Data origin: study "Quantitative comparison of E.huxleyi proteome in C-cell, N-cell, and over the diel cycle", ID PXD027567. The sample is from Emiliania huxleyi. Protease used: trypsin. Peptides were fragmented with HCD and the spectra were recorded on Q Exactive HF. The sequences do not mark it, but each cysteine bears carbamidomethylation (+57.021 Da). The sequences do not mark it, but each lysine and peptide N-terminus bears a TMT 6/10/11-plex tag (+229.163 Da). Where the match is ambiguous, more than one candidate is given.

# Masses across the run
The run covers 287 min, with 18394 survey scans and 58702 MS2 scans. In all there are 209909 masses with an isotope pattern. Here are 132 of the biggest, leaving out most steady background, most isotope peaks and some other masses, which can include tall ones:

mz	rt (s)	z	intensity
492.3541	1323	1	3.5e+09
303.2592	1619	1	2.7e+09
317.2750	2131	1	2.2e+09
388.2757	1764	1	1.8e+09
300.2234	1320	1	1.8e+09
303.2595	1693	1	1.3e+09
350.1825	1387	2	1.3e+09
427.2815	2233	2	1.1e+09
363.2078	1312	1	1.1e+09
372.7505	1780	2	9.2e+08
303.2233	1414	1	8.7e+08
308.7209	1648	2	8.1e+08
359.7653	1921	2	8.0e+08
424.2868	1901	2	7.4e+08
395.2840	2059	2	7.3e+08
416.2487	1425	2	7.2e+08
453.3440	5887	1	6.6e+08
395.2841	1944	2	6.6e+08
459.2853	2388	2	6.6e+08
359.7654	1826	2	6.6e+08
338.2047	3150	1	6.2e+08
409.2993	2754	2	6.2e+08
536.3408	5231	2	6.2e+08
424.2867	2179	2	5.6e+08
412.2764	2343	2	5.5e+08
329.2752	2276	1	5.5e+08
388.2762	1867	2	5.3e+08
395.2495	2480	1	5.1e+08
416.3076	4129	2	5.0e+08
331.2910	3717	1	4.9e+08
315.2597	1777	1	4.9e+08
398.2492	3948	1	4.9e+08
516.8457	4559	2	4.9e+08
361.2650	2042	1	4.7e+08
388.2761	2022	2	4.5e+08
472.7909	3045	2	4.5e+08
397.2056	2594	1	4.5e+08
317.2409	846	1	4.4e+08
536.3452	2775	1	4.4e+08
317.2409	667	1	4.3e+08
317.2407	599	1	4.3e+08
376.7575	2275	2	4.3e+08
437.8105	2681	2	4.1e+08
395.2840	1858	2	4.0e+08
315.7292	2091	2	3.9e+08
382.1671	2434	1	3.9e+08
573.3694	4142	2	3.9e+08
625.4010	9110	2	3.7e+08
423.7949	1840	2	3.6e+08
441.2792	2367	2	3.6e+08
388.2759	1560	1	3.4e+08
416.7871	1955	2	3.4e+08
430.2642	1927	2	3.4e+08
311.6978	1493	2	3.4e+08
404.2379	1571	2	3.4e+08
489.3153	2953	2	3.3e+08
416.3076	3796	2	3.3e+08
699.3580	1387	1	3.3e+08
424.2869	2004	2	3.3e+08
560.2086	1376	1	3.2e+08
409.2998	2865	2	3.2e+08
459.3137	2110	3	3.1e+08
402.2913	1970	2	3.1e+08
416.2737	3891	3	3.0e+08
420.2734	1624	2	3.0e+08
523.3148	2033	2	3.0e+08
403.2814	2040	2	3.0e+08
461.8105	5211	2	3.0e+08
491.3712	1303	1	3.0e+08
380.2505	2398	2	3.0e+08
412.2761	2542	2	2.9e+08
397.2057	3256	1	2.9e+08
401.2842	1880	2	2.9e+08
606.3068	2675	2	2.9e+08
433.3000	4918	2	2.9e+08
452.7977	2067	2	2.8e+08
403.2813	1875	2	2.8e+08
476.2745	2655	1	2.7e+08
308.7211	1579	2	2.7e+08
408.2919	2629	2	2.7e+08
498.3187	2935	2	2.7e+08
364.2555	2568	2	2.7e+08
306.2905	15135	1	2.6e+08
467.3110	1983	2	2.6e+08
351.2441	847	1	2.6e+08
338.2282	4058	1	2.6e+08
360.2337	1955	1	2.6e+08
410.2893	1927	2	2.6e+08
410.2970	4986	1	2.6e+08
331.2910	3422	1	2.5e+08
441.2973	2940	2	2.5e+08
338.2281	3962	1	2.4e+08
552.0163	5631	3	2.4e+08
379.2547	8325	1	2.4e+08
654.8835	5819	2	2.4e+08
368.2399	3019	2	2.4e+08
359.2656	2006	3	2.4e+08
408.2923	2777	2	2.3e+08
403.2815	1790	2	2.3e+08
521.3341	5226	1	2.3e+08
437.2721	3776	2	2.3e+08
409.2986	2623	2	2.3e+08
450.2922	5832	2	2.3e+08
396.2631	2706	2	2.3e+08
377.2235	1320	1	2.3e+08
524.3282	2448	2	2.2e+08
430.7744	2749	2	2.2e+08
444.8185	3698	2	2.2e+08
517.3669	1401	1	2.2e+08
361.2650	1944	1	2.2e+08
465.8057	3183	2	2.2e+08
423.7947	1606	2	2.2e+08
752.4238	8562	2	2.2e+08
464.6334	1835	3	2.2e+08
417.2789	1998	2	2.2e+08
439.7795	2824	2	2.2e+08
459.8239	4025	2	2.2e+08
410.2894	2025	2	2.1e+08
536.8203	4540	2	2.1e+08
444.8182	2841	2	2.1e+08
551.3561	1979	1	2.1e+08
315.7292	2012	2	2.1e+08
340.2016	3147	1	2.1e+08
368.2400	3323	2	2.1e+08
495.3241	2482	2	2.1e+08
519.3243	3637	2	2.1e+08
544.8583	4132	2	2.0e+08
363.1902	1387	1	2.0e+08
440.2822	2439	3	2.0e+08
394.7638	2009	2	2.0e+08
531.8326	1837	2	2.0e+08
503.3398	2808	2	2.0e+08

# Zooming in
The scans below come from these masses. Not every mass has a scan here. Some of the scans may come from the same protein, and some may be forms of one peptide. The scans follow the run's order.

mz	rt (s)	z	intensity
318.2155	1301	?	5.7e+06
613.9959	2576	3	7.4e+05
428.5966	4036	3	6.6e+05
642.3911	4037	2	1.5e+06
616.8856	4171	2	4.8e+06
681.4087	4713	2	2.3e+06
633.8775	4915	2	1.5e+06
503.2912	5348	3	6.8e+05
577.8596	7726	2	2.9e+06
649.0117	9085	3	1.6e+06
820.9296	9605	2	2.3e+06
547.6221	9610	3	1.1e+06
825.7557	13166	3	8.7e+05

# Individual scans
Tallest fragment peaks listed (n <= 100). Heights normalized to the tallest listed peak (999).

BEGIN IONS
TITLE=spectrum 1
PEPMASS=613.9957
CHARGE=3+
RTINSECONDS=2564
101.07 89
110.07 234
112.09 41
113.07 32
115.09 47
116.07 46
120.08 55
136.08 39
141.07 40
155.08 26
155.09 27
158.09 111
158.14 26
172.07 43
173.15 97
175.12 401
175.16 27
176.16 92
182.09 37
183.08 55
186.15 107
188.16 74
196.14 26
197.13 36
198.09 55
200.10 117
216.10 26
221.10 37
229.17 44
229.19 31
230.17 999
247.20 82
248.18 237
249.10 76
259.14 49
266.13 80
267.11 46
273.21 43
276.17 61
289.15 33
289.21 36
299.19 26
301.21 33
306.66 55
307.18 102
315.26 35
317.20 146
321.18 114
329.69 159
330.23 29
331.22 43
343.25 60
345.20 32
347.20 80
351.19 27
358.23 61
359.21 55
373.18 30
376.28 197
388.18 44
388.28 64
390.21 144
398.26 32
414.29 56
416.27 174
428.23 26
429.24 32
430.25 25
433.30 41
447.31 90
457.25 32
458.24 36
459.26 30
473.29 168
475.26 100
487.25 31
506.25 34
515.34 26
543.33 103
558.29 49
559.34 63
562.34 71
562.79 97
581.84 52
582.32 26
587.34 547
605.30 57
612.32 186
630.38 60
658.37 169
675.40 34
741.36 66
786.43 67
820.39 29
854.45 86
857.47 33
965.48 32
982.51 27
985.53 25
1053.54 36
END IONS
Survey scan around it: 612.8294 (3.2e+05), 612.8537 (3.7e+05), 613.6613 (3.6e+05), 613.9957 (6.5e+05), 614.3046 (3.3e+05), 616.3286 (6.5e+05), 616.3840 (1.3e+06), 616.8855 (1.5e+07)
Top candidate: SVGNAQAQLEHQATR with an M+1 precursor
ID confidence: 99%
Source protein: Pre-mRNA-splicing factor SPF27 (EMIHUDRAFT_233271, R1F9H9)
Interpreted peaks:
101.07 imm Q
110.07 imm H
112.09 imm R-NH3
158.09 y1-NH3+
175.12 y1+
230.17 intact tag
259.14 y2-NH3+
276.17 y2+
289.21 a1+
306.66 y5++
317.20 b1+
347.20 y3+
388.28 a2+
398.26 b2-H2O+
416.27 b2+
457.25 y4-H2O+
458.24 y4-NH3+
473.29 b3+
475.26 y4+
559.34 a4+
587.34 b4+
612.32 y5+
630.38 a5+
658.37 b5+
741.36 y6+
786.43 b6+
854.45 y7+
857.47 b7+
965.48 y8-NH3+
982.51 y8+
985.53 b8+
1053.54 y9+

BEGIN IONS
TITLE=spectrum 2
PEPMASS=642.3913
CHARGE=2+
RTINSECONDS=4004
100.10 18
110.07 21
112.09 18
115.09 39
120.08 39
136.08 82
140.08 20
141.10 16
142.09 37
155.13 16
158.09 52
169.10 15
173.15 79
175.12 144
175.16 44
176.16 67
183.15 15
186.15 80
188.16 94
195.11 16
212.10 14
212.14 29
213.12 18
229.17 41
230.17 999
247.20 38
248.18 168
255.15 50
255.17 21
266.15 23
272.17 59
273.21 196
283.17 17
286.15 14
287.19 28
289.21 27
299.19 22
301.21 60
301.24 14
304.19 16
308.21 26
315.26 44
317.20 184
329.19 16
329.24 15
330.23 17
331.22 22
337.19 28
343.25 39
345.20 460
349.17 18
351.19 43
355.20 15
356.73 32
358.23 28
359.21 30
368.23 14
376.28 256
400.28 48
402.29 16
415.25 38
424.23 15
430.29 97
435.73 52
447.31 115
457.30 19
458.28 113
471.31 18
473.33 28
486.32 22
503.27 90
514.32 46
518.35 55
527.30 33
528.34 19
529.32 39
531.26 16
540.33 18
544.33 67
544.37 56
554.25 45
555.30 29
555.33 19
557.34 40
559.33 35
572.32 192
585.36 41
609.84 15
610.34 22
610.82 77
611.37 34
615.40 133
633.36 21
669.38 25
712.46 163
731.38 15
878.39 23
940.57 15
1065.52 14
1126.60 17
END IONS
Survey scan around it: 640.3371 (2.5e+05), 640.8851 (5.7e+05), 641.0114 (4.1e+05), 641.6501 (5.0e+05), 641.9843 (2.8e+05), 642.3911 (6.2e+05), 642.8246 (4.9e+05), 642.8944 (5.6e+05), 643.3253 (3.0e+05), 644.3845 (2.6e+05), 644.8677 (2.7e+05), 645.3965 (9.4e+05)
Top candidate: DLNPPAAK
ID confidence: 99%
Source protein: Nucleoside-diphosphate kinase (EMIHUDRAFT_451959, R1DXV0)
Interpreted peaks:
230.17 intact tag
266.15 internal PPA
308.21 y4++
317.20 a1+
337.19 internal PPAA
345.20 b1+
356.73 y5++
376.28 y1+
430.29 a2+
447.31 y2+
458.28 b2+
518.35 y3+
544.33 a3+
555.30 b3-NH3+
572.32 b3+
615.40 y4+
669.38 b4+
712.46 y5+

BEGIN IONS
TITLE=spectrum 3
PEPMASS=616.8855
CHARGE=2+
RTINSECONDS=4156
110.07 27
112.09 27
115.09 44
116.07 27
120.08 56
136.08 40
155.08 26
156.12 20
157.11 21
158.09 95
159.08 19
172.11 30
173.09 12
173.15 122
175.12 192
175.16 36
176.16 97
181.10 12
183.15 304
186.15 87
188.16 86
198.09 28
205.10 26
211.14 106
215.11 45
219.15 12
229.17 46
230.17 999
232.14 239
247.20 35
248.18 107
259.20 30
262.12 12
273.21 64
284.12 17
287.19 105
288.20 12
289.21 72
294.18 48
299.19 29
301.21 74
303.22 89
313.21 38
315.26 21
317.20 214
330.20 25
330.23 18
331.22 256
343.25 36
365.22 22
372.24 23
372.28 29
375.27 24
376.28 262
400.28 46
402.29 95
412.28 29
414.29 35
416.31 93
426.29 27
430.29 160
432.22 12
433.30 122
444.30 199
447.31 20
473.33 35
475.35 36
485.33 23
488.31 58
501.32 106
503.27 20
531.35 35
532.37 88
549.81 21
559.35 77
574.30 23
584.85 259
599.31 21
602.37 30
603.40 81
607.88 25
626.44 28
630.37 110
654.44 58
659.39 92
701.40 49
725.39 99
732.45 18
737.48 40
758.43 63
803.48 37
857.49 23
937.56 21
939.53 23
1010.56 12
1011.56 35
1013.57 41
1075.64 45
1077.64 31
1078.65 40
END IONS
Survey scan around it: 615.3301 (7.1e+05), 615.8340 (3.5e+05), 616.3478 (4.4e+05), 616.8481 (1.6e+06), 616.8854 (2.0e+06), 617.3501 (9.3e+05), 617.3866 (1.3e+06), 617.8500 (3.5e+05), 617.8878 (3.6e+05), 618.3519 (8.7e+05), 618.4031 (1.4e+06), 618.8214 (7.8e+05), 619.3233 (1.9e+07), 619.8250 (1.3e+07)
Top candidate: SLAEAGVK
ID confidence: 95%
Source protein: Nucleoside-diphosphate kinase (EMIHUDRAFT_451959, R1DXV0)
Interpreted peaks:
230.17 intact tag
289.21 a1+
317.20 b1+
376.28 y1+
402.29 a2+
412.28 b2-H2O+
430.29 b2+
473.33 a3+
475.35 y2+
501.32 b3+
532.37 y3+
602.37 a4+
603.40 y4+
607.88 prec-H2O++
630.37 b4+
701.40 b5+
732.45 y5+
758.43 b6+
803.48 y6+
857.49 b7+

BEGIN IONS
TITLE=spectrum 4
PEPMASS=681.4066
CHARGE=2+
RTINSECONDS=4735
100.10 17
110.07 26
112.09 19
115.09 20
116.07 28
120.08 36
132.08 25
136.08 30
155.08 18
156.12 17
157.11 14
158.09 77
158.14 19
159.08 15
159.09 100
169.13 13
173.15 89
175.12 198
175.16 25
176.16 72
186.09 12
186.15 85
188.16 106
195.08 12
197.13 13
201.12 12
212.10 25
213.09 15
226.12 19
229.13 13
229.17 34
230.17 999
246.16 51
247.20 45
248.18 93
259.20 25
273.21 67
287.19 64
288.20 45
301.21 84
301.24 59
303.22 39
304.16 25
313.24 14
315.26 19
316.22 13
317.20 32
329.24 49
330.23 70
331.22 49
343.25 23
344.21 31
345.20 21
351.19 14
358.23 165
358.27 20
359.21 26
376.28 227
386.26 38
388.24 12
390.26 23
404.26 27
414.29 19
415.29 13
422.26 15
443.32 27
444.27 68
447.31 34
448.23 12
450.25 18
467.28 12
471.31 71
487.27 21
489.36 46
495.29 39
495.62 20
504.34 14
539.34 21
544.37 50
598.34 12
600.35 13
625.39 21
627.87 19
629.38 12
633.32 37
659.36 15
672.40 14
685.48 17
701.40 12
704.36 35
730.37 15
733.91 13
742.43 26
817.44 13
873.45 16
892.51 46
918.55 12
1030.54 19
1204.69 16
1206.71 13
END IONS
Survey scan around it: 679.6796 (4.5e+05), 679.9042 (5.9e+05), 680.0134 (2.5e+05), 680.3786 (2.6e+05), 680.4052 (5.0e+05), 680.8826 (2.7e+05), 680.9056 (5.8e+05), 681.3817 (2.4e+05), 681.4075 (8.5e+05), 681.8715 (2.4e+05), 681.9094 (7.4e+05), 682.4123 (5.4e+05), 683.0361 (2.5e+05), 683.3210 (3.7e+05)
Top candidate: VDAGTAEIK
ID confidence: 45%
Source protein: J domain-containing protein (EMIHUDRAFT_454919, R1FNL4), if the peptide is right
Interpreted peaks:
230.17 intact tag
301.24 a1+
329.24 b1+
358.27 y1-H2O+
376.28 y1+
444.27 b2+
489.36 y2+
672.40 prec-H2O++
873.45 b7+
918.55 y7+

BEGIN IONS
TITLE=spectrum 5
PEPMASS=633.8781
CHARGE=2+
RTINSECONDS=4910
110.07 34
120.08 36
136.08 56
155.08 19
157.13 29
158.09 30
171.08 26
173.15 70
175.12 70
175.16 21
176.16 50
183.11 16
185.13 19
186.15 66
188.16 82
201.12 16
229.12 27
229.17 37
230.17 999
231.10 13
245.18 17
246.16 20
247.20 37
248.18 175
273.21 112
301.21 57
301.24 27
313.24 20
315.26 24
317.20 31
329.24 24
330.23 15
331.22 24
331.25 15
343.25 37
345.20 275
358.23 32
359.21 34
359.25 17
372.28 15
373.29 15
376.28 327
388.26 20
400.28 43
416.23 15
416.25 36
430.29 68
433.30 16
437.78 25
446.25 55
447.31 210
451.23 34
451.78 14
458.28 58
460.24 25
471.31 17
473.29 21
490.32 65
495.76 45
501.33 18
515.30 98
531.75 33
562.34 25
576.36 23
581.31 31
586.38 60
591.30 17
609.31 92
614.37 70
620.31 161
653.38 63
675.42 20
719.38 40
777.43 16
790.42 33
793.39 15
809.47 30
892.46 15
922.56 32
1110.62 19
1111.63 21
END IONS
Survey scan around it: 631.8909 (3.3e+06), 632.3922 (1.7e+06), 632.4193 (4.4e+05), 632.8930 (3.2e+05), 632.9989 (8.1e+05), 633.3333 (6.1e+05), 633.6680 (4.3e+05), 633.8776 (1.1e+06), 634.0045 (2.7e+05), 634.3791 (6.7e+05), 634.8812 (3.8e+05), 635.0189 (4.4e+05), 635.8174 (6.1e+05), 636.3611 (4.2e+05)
Top candidate: DIGVYNK
ID confidence: 99%
Source protein: J domain-containing protein (EMIHUDRAFT_454919, R1FNL4)
Interpreted peaks:
136.08 imm Y
230.17 intact tag
317.20 a1+
345.20 b1+
359.25 y1-NH3+
376.28 y1+
430.29 a2+
458.28 b2+
473.29 y2-NH3+
490.32 y2+
515.30 b3+
586.38 a4+
614.37 b4+
653.38 y3+
777.43 b5+
809.47 y5+
922.56 y6+

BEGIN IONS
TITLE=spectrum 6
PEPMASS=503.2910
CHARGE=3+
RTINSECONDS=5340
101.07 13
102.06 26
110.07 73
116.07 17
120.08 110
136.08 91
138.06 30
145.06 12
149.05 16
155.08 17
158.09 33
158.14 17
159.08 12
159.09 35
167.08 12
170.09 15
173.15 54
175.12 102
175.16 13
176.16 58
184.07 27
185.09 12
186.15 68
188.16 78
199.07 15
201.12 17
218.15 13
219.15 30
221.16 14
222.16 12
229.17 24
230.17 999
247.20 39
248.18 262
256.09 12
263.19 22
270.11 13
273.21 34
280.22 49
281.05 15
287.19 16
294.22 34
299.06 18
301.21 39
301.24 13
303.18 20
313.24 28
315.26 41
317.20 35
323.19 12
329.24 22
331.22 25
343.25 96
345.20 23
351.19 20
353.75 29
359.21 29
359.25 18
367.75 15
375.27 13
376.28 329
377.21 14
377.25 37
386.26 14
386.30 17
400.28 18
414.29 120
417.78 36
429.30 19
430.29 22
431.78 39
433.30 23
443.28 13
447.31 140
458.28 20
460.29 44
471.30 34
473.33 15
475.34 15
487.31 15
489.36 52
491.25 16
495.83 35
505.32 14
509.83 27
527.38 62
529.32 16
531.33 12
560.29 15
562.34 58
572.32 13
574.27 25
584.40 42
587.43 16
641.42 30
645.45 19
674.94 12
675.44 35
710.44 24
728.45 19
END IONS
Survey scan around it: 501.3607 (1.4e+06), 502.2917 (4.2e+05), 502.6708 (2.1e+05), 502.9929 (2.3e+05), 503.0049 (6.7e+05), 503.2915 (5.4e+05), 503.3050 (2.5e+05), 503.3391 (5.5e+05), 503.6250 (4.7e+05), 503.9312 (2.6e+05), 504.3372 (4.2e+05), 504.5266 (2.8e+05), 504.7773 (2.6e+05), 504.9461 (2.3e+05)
Top candidate: LAIGGSAM(ox)DAK
ID confidence: 99%
Source protein: Nucleoside-diphosphate kinase (EMIHUDRAFT_451959, R1DXV0)
Interpreted peaks:
230.17 intact tag
315.26 a1+
343.25 b1+
359.25 y1-NH3+
376.28 y1+
386.30 a2+
414.29 b2+
429.30 y2-H2O+
430.29 y2-NH3+
447.31 y2+
491.25 y8++
527.38 b3+
562.34 y3+
584.40 b4+
641.42 b5+
710.44 b6-H2O+
728.45 b6+

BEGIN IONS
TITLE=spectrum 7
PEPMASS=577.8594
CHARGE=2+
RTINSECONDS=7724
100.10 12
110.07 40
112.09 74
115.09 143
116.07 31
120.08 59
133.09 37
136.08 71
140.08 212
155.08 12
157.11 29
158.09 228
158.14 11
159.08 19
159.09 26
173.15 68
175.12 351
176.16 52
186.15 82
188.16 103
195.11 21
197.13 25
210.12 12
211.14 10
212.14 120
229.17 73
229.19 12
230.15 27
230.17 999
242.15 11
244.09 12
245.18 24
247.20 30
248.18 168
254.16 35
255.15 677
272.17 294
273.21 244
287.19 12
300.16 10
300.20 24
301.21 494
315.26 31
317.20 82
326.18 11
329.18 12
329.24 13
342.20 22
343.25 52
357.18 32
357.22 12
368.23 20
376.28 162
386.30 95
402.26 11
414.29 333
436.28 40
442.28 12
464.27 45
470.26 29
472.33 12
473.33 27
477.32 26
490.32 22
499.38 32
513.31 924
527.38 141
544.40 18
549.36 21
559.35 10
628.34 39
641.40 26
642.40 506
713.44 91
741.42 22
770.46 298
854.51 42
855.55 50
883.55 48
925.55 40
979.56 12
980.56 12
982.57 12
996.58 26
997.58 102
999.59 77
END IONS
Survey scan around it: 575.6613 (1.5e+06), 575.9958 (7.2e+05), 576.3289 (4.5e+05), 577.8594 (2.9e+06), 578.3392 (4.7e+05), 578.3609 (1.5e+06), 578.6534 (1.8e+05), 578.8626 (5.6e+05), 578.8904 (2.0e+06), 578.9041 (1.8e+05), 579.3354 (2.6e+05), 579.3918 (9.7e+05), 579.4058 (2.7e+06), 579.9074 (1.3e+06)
Top candidate: ALLDAGIPR
ID confidence: 99%
Source protein: Nucleoside-diphosphate kinase (EMIHUDRAFT_451959, R1DXV0)
Interpreted peaks:
112.09 imm R-NH3
157.11 y1-H2O+
158.09 y1-NH3+
175.12 y1+
211.14 internal IP
230.17 intact tag
242.15 internal AGI
244.09 internal DAG
254.16 y2-H2O+
255.15 y2-NH3+
272.17 y2+
273.21 a1+
300.16 internal LDA
301.21 b1+
342.20 internal LLD
357.18 internal LDAG
368.23 y3-NH3+
386.30 a2+
414.29 b2+
442.28 y4+
499.38 a3+
513.31 y5+
527.38 b3+
628.34 y6+
642.40 b4+
713.44 b5+
741.42 y7+
770.46 b6+
854.51 y8+
855.55 a7+
883.55 b7+

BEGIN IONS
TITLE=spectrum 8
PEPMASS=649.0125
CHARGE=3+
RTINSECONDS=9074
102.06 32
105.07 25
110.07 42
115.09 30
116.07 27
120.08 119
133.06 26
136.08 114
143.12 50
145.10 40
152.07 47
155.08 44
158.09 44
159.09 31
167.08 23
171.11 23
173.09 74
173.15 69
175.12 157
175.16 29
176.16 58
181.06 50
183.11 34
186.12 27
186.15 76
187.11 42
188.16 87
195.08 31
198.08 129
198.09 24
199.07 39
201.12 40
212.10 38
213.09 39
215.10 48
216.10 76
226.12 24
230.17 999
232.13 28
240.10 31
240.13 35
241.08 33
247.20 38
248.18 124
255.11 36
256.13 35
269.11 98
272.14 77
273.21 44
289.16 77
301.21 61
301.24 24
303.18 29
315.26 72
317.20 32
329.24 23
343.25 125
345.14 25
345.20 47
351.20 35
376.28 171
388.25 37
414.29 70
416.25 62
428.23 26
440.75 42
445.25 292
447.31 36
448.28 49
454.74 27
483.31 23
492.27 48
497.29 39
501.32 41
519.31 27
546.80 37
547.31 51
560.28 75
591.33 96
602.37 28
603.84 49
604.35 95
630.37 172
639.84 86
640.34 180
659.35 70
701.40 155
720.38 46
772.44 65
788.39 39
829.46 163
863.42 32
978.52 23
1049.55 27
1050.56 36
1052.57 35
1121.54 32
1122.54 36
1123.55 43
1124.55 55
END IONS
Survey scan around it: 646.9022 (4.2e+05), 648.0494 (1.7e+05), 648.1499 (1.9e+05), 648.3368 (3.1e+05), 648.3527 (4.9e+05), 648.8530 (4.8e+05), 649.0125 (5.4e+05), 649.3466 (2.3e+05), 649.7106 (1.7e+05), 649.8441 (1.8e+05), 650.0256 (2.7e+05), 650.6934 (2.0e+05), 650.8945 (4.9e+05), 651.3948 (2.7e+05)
Top candidate: LASEAAGLSQEVDGVNR
ID confidence: 99%
Source protein: Pre-mRNA-splicing factor SPF27 (EMIHUDRAFT_233271, R1F9H9)
Interpreted peaks:
102.06 imm E
158.09 y1-NH3+
175.12 y1+
230.17 intact tag
272.14 y2-NH3+
289.16 y2+
315.26 a1+
343.25 b1+
345.14 internal SQE
414.29 b2+
428.23 y4-NH3+
445.25 y4+
483.31 b3-H2O+
501.32 b3+
560.28 y5+
602.37 a4+
630.37 b4+
659.35 y6+
701.40 b5+
772.44 b6+
788.39 y7+
829.46 b7+

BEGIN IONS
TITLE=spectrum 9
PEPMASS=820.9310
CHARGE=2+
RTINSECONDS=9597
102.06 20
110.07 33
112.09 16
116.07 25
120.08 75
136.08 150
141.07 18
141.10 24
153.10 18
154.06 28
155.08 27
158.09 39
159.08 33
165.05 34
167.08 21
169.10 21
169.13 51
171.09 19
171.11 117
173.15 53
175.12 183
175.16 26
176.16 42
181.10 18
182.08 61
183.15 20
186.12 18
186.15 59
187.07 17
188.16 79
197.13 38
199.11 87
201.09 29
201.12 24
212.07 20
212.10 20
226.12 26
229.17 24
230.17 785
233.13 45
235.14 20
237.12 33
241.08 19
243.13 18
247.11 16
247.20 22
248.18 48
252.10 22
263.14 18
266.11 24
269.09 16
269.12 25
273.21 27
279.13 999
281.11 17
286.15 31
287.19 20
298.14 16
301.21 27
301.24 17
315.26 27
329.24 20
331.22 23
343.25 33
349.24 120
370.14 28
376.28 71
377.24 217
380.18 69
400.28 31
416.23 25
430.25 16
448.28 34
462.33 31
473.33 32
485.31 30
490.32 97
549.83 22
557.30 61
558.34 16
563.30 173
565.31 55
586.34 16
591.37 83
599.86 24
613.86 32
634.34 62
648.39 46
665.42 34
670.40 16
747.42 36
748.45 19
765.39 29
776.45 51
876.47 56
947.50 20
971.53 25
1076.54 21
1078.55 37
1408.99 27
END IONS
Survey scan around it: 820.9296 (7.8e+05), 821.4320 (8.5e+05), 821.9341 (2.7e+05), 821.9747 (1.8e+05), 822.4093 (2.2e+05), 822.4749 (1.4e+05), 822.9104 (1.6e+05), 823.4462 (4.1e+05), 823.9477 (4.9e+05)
Top candidate: FADALEAEYVQR
ID confidence: 99%
Source protein: Uncharacterized protein (EMIHUDRAFT_444397, R1ELU0)
Interpreted peaks:
102.06 imm E
112.09 imm R-NH3
120.08 imm F
136.08 imm Y
158.09 y1-NH3+
175.12 y1+
230.17 intact tag
286.15 y2-NH3+
349.24 a1+
377.24 b1+
448.28 b2+
563.30 b3+
565.31 y4+
634.34 b4+
747.42 b5+
765.39 y6+
876.47 b6+
947.50 b7+
1076.54 b8+
1078.55 y9+

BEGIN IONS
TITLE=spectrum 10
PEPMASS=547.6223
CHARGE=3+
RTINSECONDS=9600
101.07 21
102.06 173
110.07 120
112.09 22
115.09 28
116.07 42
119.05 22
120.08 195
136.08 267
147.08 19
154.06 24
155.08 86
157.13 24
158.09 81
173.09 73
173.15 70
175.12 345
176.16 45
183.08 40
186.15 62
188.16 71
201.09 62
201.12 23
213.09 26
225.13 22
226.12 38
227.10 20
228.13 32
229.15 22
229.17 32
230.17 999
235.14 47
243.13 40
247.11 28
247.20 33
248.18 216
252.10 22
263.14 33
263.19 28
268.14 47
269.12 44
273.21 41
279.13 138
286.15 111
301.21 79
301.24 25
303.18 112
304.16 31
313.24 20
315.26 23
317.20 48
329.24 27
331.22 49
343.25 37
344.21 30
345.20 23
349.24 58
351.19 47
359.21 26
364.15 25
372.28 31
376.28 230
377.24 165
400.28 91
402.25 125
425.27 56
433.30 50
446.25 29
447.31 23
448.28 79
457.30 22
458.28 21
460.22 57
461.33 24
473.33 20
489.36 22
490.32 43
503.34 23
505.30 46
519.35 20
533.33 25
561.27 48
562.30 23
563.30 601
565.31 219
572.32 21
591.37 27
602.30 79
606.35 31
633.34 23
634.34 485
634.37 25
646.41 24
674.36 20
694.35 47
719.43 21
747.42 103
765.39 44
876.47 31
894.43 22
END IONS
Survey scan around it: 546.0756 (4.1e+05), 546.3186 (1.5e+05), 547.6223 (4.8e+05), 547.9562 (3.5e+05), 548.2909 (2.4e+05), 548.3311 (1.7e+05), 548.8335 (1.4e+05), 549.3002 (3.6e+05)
The same neutral mass as scan 9, in a different charge state and at about the same time. Recurring here: that scan's b2+, b3+, b4+, b5+, b6+, y1+, y4+ and y6+.
Top candidate: FADALEAEYVQR
ID confidence: 99%
Source protein: Uncharacterized protein (EMIHUDRAFT_444397, R1ELU0)
Interpreted peaks:
101.07 imm Q
102.06 imm E
112.09 imm R-NH3
120.08 imm F
136.08 imm Y
158.09 y1-NH3+
173.09 internal EA-CO
175.12 y1+
183.08 internal EA-H2O
201.09 internal EA
228.13 internal VQ
230.17 intact tag
235.14 internal YV-CO
243.13 internal LE
263.14 internal YV
286.15 y2-NH3+
303.18 y2+
349.24 a1+
364.15 internal AEY
377.24 b1+
402.25 y3+
448.28 b2+
563.30 b3+
565.31 y4+
606.35 a4+
634.34 b4+
694.35 y5+
719.43 a5+
747.42 b5+
765.39 y6+
876.47 b6+
894.43 y7+

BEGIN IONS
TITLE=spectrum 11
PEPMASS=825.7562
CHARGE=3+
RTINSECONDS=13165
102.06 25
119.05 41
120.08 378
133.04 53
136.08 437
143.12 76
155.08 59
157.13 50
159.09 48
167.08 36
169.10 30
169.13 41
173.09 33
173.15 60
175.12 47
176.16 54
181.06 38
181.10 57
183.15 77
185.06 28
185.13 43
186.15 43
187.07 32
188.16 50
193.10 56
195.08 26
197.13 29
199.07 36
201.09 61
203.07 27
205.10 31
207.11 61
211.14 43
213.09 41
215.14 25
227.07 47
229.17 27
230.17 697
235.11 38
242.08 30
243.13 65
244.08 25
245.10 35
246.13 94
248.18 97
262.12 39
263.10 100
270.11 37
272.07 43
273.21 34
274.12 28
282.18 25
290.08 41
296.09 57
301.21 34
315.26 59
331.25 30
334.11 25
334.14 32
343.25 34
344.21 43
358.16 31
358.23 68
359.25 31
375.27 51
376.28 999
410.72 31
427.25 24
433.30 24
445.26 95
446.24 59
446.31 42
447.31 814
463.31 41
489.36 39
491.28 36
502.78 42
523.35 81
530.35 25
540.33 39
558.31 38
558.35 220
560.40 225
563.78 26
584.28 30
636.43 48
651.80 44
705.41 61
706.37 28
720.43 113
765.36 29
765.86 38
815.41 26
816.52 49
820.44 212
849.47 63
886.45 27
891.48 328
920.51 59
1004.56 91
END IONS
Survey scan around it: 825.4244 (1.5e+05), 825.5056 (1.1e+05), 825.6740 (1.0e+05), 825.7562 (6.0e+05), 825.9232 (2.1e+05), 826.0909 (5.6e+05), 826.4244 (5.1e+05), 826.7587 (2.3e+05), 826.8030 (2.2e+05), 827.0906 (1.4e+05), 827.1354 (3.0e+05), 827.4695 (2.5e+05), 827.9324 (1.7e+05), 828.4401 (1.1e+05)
Top candidate: QSLFDALEDSGYAECLAK
ID confidence: 99%
Source protein: Nucleoside-diphosphate kinase (EMIHUDRAFT_451959, R1DXV0)
Interpreted peaks:
102.06 imm E
120.08 imm F
133.04 imm C(cam)
136.08 imm Y
157.13 internal AL-CO
173.09 internal AE-CO
185.06 internal DS-H2O
185.13 internal AL
187.07 internal DA
201.09 internal AE
203.07 internal DS
207.11 internal YA-CO
215.14 internal LE-CO
230.17 intact tag
235.11 internal YA
243.13 internal LE
246.13 internal CL-CO
263.10 internal FD
272.07 internal EC-H2O
274.12 internal CL
290.08 internal EC
334.14 internal FDA
358.16 internal LED
358.23 b1+
359.25 y1-NH3+
376.28 y1+
427.25 b2-H2O+
445.26 b2+
447.31 y2+
530.35 a3+
540.33 b3-H2O+
558.35 b3+
560.40 y3+
705.41 b4+
720.43 y4+
820.44 b5+
849.47 y5+
891.48 b6+
920.51 y6+
1004.56 b7+

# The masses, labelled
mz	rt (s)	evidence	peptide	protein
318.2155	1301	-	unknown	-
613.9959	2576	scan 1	SVGNAQAQLEHQATR with an M+1 precursor	Pre-mRNA-splicing factor SPF27 (R1F9H9)
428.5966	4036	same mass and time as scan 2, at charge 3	DLNPPAAK	Nucleoside-diphosphate kinase (R1DXV0)
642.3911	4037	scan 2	DLNPPAAK	Nucleoside-diphosphate kinase (R1DXV0)
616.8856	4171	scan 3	SLAEAGVK	Nucleoside-diphosphate kinase (R1DXV0)
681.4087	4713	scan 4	VDAGTAEIK (only a guess)	J domain-containing protein (R1FNL4), if the peptide is right
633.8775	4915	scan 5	DIGVYNK	J domain-containing protein (R1FNL4)
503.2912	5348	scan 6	LAIGGSAM(ox)DAK	Nucleoside-diphosphate kinase (R1DXV0)
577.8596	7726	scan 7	ALLDAGIPR	Nucleoside-diphosphate kinase (R1DXV0)
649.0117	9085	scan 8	LASEAAGLSQEVDGVNR	Pre-mRNA-splicing factor SPF27 (R1F9H9)
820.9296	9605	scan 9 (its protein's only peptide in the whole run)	FADALEAEYVQR	Uncharacterized protein (R1ELU0) (rests on one peptide)
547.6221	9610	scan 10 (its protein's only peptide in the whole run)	FADALEAEYVQR	Uncharacterized protein (R1ELU0) (rests on one peptide)
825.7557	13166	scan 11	QSLFDALEDSGYAECLAK	Nucleoside-diphosphate kinase (R1DXV0)

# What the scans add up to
- Scans 1 and 8: 2 peptides of Pre-mRNA-splicing factor SPF27 (EMIHUDRAFT_233271, R1F9H9). These scans cover residues 65-79 and 108-124 of its 166 residues.
- Scans 2, 3, 6, 7 and 11: 5 peptides of Nucleoside-diphosphate kinase (EMIHUDRAFT_451959, R1DXV0). These scans cover residues 155-163, 171-188, 226-233, 269-276 and 307-317 of its 379 residues.